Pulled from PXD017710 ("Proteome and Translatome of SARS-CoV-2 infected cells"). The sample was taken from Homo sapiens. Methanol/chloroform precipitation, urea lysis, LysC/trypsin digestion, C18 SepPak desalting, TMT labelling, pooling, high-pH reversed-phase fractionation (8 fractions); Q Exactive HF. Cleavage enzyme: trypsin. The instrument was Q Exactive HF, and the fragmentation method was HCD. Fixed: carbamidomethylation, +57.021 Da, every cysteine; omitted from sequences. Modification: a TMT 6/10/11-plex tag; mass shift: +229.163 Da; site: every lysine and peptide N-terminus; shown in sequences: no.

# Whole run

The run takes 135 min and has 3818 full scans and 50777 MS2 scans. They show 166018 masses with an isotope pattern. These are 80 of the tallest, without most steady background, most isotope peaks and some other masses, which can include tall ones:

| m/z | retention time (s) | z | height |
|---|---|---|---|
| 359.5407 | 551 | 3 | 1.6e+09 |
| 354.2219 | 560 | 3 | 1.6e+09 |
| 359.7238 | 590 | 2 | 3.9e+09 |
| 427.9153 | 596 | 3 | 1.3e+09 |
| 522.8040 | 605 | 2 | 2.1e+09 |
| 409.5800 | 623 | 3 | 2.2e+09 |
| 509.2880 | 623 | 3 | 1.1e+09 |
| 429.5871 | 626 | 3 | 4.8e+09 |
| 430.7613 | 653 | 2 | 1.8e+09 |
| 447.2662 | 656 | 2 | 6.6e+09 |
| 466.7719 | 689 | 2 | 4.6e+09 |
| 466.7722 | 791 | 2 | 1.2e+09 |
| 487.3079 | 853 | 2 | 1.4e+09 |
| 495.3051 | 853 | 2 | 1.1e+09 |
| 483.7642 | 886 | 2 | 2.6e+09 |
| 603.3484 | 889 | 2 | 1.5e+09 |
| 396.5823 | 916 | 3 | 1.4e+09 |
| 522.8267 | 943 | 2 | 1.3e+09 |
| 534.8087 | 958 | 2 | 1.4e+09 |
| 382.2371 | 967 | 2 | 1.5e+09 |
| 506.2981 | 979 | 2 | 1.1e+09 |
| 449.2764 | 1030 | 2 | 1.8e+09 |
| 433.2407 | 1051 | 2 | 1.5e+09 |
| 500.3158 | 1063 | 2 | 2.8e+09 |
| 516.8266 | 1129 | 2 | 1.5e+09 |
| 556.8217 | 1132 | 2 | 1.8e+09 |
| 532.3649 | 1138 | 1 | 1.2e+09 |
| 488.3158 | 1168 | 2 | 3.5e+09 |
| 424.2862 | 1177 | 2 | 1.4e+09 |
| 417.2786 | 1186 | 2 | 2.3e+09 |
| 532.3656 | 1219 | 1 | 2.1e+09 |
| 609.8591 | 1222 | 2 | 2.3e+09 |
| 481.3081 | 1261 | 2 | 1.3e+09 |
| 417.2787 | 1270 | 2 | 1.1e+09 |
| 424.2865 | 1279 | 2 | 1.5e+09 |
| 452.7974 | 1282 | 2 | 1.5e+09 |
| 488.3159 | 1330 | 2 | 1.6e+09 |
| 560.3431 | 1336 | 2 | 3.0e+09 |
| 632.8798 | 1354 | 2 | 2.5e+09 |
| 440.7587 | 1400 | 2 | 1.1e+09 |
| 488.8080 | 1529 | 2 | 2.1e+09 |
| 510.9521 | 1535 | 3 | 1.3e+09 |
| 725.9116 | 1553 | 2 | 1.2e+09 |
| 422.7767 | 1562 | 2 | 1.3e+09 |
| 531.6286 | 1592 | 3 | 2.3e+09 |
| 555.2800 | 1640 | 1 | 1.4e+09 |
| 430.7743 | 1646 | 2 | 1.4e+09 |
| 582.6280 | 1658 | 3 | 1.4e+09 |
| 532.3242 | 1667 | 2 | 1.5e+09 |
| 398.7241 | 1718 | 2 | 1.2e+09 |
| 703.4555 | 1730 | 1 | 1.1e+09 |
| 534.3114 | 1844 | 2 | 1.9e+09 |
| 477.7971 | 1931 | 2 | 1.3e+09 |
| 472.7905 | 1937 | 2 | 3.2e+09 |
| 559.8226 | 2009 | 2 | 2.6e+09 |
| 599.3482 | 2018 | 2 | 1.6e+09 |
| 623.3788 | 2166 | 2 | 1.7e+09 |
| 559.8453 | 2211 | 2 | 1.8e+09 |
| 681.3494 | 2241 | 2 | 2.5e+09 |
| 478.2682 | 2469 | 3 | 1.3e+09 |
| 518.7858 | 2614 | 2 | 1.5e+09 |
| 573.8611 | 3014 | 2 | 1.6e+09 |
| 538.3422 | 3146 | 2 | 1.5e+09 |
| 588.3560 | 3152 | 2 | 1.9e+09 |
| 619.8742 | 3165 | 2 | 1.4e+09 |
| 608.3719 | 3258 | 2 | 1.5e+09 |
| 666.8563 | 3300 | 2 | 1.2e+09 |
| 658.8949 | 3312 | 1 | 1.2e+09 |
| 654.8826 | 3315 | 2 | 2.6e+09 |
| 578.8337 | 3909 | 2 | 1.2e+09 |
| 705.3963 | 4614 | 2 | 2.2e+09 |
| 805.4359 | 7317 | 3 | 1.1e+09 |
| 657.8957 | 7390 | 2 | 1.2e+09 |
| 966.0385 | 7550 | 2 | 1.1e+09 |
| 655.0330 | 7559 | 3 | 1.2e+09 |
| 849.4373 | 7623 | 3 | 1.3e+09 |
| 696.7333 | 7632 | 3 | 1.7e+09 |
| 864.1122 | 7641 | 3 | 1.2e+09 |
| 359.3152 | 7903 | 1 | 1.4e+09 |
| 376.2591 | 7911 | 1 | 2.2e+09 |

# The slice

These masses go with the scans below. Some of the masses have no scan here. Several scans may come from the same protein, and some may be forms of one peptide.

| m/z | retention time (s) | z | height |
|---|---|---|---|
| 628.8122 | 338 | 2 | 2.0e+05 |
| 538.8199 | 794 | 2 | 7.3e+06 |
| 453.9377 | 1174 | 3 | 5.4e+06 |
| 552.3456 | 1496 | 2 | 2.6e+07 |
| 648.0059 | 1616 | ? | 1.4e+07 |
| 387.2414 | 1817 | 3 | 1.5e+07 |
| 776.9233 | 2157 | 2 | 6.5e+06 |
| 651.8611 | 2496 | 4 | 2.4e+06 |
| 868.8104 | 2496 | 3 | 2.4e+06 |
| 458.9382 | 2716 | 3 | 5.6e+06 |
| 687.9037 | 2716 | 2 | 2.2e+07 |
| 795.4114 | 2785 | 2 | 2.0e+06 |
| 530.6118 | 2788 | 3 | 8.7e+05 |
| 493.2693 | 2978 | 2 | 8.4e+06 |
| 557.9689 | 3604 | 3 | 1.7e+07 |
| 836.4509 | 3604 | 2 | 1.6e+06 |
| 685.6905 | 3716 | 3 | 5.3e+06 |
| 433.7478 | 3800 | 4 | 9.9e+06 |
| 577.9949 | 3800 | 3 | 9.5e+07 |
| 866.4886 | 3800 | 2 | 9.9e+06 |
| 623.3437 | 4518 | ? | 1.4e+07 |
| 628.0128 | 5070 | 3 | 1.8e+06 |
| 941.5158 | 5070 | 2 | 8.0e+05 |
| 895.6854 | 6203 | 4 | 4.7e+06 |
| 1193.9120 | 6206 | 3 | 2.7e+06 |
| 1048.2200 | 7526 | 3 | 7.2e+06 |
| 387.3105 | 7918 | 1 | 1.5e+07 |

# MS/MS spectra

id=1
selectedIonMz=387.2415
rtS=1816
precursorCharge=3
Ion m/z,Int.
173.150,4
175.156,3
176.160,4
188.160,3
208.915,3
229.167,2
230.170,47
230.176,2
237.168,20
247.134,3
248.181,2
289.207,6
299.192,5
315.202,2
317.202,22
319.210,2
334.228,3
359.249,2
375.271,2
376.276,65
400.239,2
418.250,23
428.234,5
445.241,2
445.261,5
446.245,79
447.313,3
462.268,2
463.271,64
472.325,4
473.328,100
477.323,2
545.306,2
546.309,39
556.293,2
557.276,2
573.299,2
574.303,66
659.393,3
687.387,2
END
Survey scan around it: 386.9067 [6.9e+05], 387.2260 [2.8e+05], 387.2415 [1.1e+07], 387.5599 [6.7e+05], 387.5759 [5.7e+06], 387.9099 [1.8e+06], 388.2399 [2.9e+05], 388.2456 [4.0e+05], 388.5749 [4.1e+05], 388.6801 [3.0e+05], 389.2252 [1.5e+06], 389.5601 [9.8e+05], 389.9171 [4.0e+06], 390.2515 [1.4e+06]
Candidate sequences:
  GEGTLPK 0.25
  STTPAPK 0.10
  something else 0.65
Another sequence also explains some of the peaks.
Source protein: Isoform 3 of Protein unc-13 homolog D (UNC13D, Q70J99-3), if the peptide is right
Explained peaks, taking the likeliest candidate:
230.170 intact tag
237.168 y2(2+)
359.249 y1-NH3
376.276 y1
445.261 a3
473.328 y2
546.309 a4
556.293 b4-H2O
574.303 b4
659.393 a5
687.387 b5

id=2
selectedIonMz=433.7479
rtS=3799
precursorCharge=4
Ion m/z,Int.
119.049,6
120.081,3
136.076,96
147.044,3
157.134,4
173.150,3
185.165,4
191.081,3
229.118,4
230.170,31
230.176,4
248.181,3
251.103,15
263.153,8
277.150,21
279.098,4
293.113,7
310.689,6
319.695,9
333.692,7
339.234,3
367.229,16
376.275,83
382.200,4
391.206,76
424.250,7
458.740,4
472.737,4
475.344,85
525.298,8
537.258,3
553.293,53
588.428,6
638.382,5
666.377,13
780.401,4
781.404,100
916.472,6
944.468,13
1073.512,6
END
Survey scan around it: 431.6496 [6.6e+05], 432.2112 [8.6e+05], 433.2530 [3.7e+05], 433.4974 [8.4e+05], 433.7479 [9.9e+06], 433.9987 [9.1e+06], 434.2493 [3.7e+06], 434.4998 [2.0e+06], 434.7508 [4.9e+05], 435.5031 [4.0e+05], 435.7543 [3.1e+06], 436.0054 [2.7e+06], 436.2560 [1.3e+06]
Candidate sequences:
  HGEIDYEAIVK 0.99
Source protein: 26S proteasome regulatory subunit 10B (PSMC6, P62333)
Explained peaks:
136.076 Y immonium
229.118 internal-ID
230.170 intact tag
251.103 internal-DY-CO
277.150 b3(2+)
279.098 internal-DY
293.113 internal-YE
333.692 b4(2+)
339.234 a1
367.229 b1
376.275 y1
382.200 b5-H2O(2+)
391.206 b5(2+)
424.250 b2
472.737 b6(2+)
475.344 y2
525.298 a3
537.258 b7(2+)
553.293 b3
588.428 y3
638.382 a4
666.377 b4
781.404 b5
916.472 a6
944.468 b6
1073.512 b7

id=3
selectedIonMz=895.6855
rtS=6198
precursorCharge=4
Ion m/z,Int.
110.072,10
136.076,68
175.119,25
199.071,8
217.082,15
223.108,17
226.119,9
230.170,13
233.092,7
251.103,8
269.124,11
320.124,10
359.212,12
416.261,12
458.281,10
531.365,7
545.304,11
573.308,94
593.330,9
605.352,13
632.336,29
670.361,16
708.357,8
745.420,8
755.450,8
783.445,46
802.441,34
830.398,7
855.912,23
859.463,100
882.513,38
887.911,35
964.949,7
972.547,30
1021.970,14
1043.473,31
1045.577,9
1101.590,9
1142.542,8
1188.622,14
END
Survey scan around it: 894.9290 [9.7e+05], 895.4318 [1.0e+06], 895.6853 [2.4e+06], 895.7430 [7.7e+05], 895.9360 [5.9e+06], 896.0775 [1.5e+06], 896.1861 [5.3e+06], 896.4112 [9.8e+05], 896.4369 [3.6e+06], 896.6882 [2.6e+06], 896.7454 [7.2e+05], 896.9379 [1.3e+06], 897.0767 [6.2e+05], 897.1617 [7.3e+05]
Candidate sequences:
  EVDPLVYNM[Oxidation]SHEDPGNVSYSEIGGLSEQIR 0.99
Source protein: 26S proteasome regulatory subunit 10B (PSMC6, P62333)
Explained peaks:
110.072 H immonium
136.076 Y immonium
175.119 y1
199.071 internal-SE-H2O
217.082 internal-SE
223.108 internal-SY-CO
230.170 intact tag
233.092 internal-SY-H2O
251.103 internal-SY
269.124 internal-PGN
359.212 b1
416.261 y3
458.281 b2
545.304 y4
573.308 b3
632.336 y5
670.361 b4
745.420 y6
755.450 a5
783.445 b5
802.441 y7
830.398 b12(2+)
859.463 y8
882.513 b6
887.911 b13(2+)
964.949 b15(2+)
972.547 y9
1021.970 b16(2+)
1045.577 b7
1101.590 y10
1188.622 y11

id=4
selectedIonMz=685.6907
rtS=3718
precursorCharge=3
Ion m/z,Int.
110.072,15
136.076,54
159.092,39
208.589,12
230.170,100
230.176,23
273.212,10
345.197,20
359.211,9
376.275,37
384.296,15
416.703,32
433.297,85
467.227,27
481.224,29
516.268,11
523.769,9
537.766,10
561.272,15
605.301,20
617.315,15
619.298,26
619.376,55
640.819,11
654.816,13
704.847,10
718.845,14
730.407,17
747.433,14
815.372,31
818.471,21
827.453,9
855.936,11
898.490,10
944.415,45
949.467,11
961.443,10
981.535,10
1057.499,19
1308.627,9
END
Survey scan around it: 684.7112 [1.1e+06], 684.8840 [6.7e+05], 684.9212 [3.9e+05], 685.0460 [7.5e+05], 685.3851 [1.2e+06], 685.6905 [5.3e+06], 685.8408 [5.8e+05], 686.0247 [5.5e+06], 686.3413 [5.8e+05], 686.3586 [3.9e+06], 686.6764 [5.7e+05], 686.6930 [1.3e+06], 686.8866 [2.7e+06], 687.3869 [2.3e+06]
Candidate sequences:
  DSERDELYAQWGK 0.99
Source protein: BUD13 homolog (BUD13, Q9BRD0)
Explained peaks:
136.076 Y immonium
159.092 W immonium
230.170 intact tag
345.197 b1
376.275 y1
416.703 b5(2+)
433.297 y2
481.224 b6(2+)
537.766 b7(2+)
561.272 b3
619.298 b8(2+)
619.376 y3
654.816 b9(2+)
718.845 b10(2+)
730.407 y4-NH3
747.433 y4
815.372 b5-NH3
818.471 y5
855.936 y12(2+)
944.415 b6-NH3
961.443 b6
981.535 y6
1057.499 b7-NH3
1308.627 b9

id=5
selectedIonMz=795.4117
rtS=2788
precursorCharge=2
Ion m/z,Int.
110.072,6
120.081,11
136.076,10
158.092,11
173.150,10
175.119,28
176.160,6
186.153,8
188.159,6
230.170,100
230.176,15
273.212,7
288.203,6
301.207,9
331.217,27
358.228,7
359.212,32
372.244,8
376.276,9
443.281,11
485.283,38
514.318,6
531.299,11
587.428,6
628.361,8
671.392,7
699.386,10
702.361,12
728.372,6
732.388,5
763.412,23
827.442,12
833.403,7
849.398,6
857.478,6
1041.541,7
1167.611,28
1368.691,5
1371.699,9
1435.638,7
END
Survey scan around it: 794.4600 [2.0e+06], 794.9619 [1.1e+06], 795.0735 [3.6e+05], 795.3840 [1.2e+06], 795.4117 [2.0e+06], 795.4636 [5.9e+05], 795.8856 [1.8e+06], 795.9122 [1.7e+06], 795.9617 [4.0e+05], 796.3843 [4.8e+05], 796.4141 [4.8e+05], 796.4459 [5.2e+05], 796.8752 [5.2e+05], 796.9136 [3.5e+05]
Candidate sequences:
  EPSGVAGVDGM[Oxidation]LGR 0.90
Source protein: ATP-dependent RNA helicase DDX54 (DDX54, Q8TDD1)
Explained peaks:
158.092 y1-NH3
175.119 y1
230.170 intact tag
331.217 a1
359.212 b1
485.283 y5-CH4SO
671.392 a5
699.386 b5
763.412 p-CH4SO(2+)
827.442 b7
1041.541 b9
1167.611 y13-CH4SO

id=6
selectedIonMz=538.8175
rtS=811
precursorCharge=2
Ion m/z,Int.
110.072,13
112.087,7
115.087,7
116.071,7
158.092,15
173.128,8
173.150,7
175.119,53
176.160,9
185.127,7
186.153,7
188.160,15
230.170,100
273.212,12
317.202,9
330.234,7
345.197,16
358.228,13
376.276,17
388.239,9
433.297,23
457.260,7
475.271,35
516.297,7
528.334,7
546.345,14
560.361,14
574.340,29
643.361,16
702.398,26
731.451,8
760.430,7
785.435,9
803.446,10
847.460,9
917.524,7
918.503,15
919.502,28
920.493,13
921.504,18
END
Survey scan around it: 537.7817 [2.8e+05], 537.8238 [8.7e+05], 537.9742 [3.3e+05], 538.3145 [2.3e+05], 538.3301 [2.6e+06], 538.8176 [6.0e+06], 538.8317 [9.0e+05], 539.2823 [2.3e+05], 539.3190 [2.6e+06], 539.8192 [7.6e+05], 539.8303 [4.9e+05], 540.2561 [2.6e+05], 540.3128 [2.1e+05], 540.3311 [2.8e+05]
Candidate sequences:
  SASVQTVR 0.99
Source protein: Rho GTPase-activating protein 8 (ARHGAP8, P85298)
Explained peaks:
112.087 R-NH3 immonium
158.092 y1-NH3
175.119 y1
230.170 intact tag
317.202 b1
345.197 y6(2+)
388.239 b2
457.260 b3-H2O
475.271 b3
546.345 a4
574.340 b4
702.398 b5
760.430 y7
785.435 b6-H2O
803.446 b6

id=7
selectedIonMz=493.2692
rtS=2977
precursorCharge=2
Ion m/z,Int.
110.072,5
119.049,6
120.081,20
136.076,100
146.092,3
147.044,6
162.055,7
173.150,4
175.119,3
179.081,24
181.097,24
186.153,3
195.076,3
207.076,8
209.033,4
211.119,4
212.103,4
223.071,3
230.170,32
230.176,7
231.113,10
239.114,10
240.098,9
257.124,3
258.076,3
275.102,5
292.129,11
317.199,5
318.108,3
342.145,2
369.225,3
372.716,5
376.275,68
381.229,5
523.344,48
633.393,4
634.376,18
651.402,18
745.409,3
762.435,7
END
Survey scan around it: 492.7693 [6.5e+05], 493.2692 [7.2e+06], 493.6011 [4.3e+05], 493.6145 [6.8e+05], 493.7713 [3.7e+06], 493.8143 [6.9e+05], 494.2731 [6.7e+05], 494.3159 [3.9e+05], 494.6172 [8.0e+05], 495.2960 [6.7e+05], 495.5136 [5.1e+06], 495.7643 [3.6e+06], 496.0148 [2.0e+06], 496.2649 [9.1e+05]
Candidate sequences: not identified

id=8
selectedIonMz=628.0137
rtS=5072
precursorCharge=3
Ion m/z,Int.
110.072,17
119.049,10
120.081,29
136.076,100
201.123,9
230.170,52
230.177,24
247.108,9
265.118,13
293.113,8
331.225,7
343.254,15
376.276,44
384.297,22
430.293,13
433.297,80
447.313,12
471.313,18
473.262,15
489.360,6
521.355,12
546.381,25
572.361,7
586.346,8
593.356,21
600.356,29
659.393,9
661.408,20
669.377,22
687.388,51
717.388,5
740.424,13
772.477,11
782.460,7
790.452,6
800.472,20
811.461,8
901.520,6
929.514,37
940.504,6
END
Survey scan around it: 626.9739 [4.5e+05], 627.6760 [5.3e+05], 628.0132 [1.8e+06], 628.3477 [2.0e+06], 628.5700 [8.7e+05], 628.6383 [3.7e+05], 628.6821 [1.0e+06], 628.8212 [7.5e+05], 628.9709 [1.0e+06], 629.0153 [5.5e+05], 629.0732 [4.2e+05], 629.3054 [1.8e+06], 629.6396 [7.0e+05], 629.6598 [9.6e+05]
Candidate sequences:
  LQESIEYEDLGK 0.99
Source protein: General transcription factor IIH subunit 1 (GTF2H1, P32780)
Explained peaks:
136.076 Y immonium
201.123 internal-SI
230.170 intact tag
265.118 internal-EY-CO
293.113 internal-EY
343.254 b1
376.276 y1
433.297 y2
471.313 b2
546.381 y3
572.361 a3
600.356 b3
659.393 a4
661.408 y4
669.377 b4-H2O
687.388 b4
772.477 a5
782.460 b5-H2O
790.452 y5
800.472 b5
901.520 a6
929.514 b6

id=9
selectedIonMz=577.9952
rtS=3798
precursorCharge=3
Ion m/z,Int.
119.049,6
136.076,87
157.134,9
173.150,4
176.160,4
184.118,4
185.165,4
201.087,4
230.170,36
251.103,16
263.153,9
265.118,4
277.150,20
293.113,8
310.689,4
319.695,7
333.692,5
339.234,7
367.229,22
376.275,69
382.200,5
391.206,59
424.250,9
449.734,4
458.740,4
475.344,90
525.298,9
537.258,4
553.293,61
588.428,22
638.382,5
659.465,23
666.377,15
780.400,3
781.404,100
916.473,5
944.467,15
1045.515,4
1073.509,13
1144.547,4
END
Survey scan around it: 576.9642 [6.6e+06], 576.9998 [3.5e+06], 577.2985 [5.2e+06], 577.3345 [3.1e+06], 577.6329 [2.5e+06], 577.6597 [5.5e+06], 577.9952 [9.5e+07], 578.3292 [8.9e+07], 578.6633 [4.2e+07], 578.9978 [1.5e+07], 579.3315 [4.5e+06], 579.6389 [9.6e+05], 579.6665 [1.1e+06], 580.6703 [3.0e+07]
The same neutral mass as scan 2, in a different charge state and at about the same time. Recurring here: scan 2's b5, b5(2+), b6, b7, b7(2+), y1, y2 and y3.
Candidate sequences:
  HGEIDYEAIVK 0.99
Source protein: 26S proteasome regulatory subunit 10B (PSMC6, P62333)
Explained peaks:
136.076 Y immonium
184.118 b1(2+)
201.087 internal-EA
230.170 intact tag
265.118 internal-YE-CO
277.150 b3(2+)
293.113 internal-YE
333.692 b4(2+)
339.234 a1
367.229 b1
376.275 y1
382.200 b5-H2O(2+)
391.206 b5(2+)
424.250 b2
475.344 y2
525.298 a3
537.258 b7(2+)
553.293 b3
588.428 y3
638.382 a4
659.465 y4
666.377 b4
781.404 b5
916.473 a6
944.467 b6
1045.515 a7
1073.509 b7
1144.547 b8

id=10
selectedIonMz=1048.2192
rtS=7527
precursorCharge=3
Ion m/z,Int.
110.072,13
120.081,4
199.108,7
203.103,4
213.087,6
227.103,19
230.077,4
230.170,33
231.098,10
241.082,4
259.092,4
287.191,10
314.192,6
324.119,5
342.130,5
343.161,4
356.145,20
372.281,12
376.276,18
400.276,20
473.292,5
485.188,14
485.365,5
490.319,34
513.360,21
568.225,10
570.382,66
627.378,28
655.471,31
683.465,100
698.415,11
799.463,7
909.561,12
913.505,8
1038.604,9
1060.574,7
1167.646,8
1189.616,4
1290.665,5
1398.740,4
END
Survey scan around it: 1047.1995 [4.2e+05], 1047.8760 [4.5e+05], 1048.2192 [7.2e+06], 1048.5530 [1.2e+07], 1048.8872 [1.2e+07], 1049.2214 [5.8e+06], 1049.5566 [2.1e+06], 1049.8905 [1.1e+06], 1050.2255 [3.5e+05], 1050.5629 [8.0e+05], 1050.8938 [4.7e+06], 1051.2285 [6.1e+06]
Candidate sequences:
  GLLGLPEEETELDNLTEFNTAHNK 0.99
Source protein: Nuclear inhibitor of protein phosphatase 1 (PPP1R8, Q12972)
Explained peaks:
110.072 H immonium
120.081 F immonium
199.108 internal-PE-CO
203.103 internal-ET-CO
213.087 internal-ET-H2O
227.103 internal-PE
230.077 internal-DN
230.170 intact tag
231.098 internal-ET
241.082 internal-EE-H2O
259.092 internal-EE
287.191 b1
314.192 y3(2+)
343.161 internal-LDN
356.145 internal-PEE
372.281 a2
376.276 y1
400.276 b2
473.292 y2-NH3
485.188 internal-PEEE
485.365 a3
490.319 y2
513.360 b3
570.382 b4
627.378 y3
655.471 a5
683.465 b5
698.415 y4
799.463 y5
909.561 b7
913.505 y6
1038.604 b8
1060.574 y7
1167.646 b9
1189.616 y8
1290.665 y9

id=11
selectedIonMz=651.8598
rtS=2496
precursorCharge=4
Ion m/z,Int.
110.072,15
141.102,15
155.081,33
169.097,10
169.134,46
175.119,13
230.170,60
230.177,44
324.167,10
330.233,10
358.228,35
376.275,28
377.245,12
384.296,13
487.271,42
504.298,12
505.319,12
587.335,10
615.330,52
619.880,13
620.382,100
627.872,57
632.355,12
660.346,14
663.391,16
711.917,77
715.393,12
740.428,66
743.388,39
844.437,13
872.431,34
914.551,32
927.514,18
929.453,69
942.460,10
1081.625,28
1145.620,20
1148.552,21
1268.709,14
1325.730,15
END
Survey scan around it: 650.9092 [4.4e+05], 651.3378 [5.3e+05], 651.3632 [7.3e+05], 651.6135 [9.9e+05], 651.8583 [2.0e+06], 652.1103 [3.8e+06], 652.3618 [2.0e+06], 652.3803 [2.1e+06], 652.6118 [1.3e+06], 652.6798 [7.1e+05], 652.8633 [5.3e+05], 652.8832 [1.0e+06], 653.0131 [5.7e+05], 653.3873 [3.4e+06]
Candidate sequences:
  QEQQEGPVGPAPSRPALQEK 0.99
Source protein: ATP-dependent RNA helicase DDX54 (DDX54, Q8TDD1)
Explained peaks:
141.102 internal-PA-CO
155.081 internal-GP
169.097 internal-PA
230.170 intact tag
330.233 a1
358.228 b1
376.275 y1
487.271 b2
505.319 y2
587.335 a3
615.330 b3
627.872 y9(2+)
663.391 y10(2+)
711.917 y11(2+)
715.393 a4
740.428 y12(2+)
743.388 b4
844.437 a5
872.431 b5
914.551 y6
929.453 b6

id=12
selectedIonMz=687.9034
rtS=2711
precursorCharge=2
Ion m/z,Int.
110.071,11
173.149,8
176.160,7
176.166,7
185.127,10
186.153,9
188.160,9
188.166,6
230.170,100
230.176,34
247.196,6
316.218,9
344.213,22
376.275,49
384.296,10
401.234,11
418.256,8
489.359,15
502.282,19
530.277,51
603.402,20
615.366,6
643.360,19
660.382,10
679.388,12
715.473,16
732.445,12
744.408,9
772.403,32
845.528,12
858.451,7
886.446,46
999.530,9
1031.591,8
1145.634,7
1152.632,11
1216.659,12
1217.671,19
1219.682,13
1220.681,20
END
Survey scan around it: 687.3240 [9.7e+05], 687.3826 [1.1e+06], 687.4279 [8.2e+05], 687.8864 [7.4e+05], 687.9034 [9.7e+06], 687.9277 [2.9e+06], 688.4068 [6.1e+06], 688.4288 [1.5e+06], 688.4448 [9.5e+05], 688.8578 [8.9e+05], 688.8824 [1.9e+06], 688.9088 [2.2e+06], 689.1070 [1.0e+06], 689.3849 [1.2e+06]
Candidate sequences:
  NGELENIK 0.99
Source protein: Platelet-activating factor acetylhydrolase IB subunit alpha2 (PAFAH1B2, P68402)
Explained peaks:
230.170 intact tag
316.218 a1
344.213 b1
376.275 y1
401.234 b2
489.359 y2
502.282 a3
530.277 b3
603.402 y3
615.366 a4
643.360 b4
679.388 p-NH3(2+)
732.445 y4
744.408 a5
772.403 b5
845.528 y5
858.451 a6
886.446 b6
999.530 b7
1031.591 y7

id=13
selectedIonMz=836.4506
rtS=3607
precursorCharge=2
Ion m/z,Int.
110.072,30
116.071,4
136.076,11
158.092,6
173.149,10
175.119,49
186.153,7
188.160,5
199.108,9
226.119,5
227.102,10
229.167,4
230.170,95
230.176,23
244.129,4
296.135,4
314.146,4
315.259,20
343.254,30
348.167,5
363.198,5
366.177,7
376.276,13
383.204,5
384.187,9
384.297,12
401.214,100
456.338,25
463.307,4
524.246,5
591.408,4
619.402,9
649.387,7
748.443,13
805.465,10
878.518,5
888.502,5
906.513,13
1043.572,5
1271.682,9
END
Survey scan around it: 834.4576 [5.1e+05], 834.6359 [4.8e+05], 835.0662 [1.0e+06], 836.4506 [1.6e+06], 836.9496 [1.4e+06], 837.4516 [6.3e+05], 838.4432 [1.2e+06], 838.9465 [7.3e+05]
Candidate sequences:
  ILYEGTHLDPER 0.99
Source protein: Cytochrome c oxidase assembly protein COX20, mitochondrial (COX20, Q5RI15)
Explained peaks:
110.072 H immonium
136.076 Y immonium
158.092 y1-NH3
175.119 y1
199.108 internal-PE-CO
227.102 internal-PE
230.170 intact tag
296.135 internal-GTH
315.259 a1
343.254 b1
366.177 internal-HLD
383.204 y3-H2O
384.187 y3-NH3
401.214 y3
456.338 b2
591.408 a3
619.402 b3
748.443 b4
805.465 b5
878.518 a6
888.502 b6-H2O
906.513 b6
1043.572 b7
1271.682 b9

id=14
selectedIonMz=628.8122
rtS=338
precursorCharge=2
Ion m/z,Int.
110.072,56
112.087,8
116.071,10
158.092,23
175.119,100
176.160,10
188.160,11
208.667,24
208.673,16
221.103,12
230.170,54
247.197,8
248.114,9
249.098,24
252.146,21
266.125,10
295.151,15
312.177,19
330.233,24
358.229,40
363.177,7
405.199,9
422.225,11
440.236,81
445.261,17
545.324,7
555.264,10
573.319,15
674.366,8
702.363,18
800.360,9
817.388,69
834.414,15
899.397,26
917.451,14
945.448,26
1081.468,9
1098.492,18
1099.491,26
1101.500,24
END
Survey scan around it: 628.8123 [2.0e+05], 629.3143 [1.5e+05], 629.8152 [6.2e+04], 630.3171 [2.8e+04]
Candidate sequences:
  QSQEDQHR 0.99
Source protein: Neuroguidin (NGDN, Q8NEJ9)
Explained peaks:
110.072 H immonium
112.087 R-NH3 immonium
158.092 y1-NH3
175.119 y1
230.170 intact tag
266.125 internal-QH
295.151 y2-NH3
312.177 y2
330.233 a1
358.229 b1
422.225 y3-H2O
440.236 y3
445.261 b2
545.324 a3
555.264 y4
573.319 b3
674.366 a4
702.363 b4
800.360 b5-NH3
817.388 b5
899.397 y7
917.451 a6
945.448 b6

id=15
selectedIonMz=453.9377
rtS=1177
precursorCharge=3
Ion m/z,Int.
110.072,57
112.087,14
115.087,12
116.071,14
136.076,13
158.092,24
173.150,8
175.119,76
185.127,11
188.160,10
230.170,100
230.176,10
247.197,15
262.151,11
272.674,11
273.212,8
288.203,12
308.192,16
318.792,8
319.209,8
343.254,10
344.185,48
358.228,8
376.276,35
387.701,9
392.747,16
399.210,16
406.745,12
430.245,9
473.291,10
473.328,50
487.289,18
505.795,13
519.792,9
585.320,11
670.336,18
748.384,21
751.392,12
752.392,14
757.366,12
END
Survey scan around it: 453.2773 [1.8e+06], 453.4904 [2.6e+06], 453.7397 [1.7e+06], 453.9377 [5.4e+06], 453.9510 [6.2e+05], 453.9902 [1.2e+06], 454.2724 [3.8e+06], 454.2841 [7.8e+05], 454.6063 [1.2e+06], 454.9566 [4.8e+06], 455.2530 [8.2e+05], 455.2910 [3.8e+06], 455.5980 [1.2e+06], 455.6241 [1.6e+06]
Candidate sequences:
  GREDSLPK 0.99
Source protein: Nuclear receptor corepressor 2 (NCOR2, Q9Y618)
Explained peaks:
112.087 R-NH3 immonium
230.170 intact tag
344.185 b4(2+)
376.276 y1
387.701 b5(2+)
473.328 y2
670.336 b4-NH3
757.366 b5-NH3

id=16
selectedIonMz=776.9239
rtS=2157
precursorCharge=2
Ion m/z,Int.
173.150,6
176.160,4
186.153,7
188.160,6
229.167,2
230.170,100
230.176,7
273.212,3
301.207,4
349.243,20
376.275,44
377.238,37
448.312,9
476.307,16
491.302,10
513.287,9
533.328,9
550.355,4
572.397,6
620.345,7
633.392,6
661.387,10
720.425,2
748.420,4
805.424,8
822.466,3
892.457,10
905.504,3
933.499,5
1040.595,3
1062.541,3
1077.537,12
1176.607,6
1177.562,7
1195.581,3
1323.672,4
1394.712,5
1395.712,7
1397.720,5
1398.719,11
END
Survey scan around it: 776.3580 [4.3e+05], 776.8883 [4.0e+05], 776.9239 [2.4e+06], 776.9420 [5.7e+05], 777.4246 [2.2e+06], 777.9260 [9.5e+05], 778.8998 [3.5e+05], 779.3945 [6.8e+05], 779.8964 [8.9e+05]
Candidate sequences:
  FVGQSGQEDK 0.99
Source protein: ATP-dependent RNA helicase DDX54 (DDX54, Q8TDD1)
Explained peaks:
230.170 intact tag
349.243 a1
376.275 y1
377.238 b1
448.312 a2
476.307 b2
491.302 y2
533.328 b3
620.345 y3
633.392 a4
661.387 b4
720.425 a5
748.420 b5
805.424 y5
892.457 y6
905.504 a7
933.499 b7
1062.541 b8
1077.537 y8
1176.607 y9
1177.562 b9

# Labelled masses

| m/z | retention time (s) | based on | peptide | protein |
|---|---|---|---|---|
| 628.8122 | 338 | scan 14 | QSQEDQHR | NGDN |
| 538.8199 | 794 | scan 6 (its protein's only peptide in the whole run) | SASVQTVR | ARHGAP8 (rests on one peptide) |
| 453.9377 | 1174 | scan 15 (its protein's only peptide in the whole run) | GREDSLPK | NCOR2 (rests on one peptide) |
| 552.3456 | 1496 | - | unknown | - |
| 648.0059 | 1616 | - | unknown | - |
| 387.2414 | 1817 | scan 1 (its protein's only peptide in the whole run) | GEGTLPK (only a guess) | UNC13D, if the peptide is right (rests on one peptide) |
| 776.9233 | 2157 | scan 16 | FVGQSGQEDK | DDX54 |
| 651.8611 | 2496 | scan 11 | QEQQEGPVGPAPSRPALQEK | DDX54 |
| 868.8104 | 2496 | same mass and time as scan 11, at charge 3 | QEQQEGPVGPAPSRPALQEK | DDX54 |
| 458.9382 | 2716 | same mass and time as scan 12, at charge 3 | NGELENIK | PAFAH1B2 |
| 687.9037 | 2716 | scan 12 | NGELENIK | PAFAH1B2 |
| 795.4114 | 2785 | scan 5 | EPSGVAGVDGM[Oxidation]LGR | DDX54 |
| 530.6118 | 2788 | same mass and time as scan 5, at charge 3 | EPSGVAGVDGM[Oxidation]LGR | DDX54 |
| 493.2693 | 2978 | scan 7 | unknown | - |
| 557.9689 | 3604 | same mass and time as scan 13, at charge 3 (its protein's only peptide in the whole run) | ILYEGTHLDPER | COX20 (rests on one peptide) |
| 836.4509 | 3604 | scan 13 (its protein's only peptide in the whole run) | ILYEGTHLDPER | COX20 (rests on one peptide) |
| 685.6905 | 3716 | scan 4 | DSERDELYAQWGK | BUD13 |
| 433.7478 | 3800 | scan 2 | HGEIDYEAIVK | PSMC6 |
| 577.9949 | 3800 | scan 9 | HGEIDYEAIVK | PSMC6 |
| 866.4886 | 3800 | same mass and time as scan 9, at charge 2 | HGEIDYEAIVK | PSMC6 |
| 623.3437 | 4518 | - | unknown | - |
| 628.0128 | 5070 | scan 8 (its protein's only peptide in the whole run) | LQESIEYEDLGK | GTF2H1 (rests on one peptide) |
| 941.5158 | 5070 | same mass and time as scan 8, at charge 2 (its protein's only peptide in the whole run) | LQESIEYEDLGK | GTF2H1 (rests on one peptide) |
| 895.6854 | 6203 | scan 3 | EVDPLVYNM[Oxidation]SHEDPGNVSYSEIGGLSEQIR | PSMC6 |
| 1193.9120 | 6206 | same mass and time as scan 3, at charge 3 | EVDPLVYNM[Oxidation]SHEDPGNVSYSEIGGLSEQIR | PSMC6 |
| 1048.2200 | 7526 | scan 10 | GLLGLPEEETELDNLTEFNTAHNK | PPP1R8 |
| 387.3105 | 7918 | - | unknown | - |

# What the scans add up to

- Scans 2, 3 and 9: 2 peptides of 26S proteasome regulatory subunit 10B (PSMC6, P62333). These scans cover residues 114-143 and 323-333 of its 389 residues.
- Scans 5, 11 and 16: 3 peptides of ATP-dependent RNA helicase DDX54 (DDX54, Q8TDD1). These scans cover residues 469-482, 612-631 and 739-748 of its 881 residues.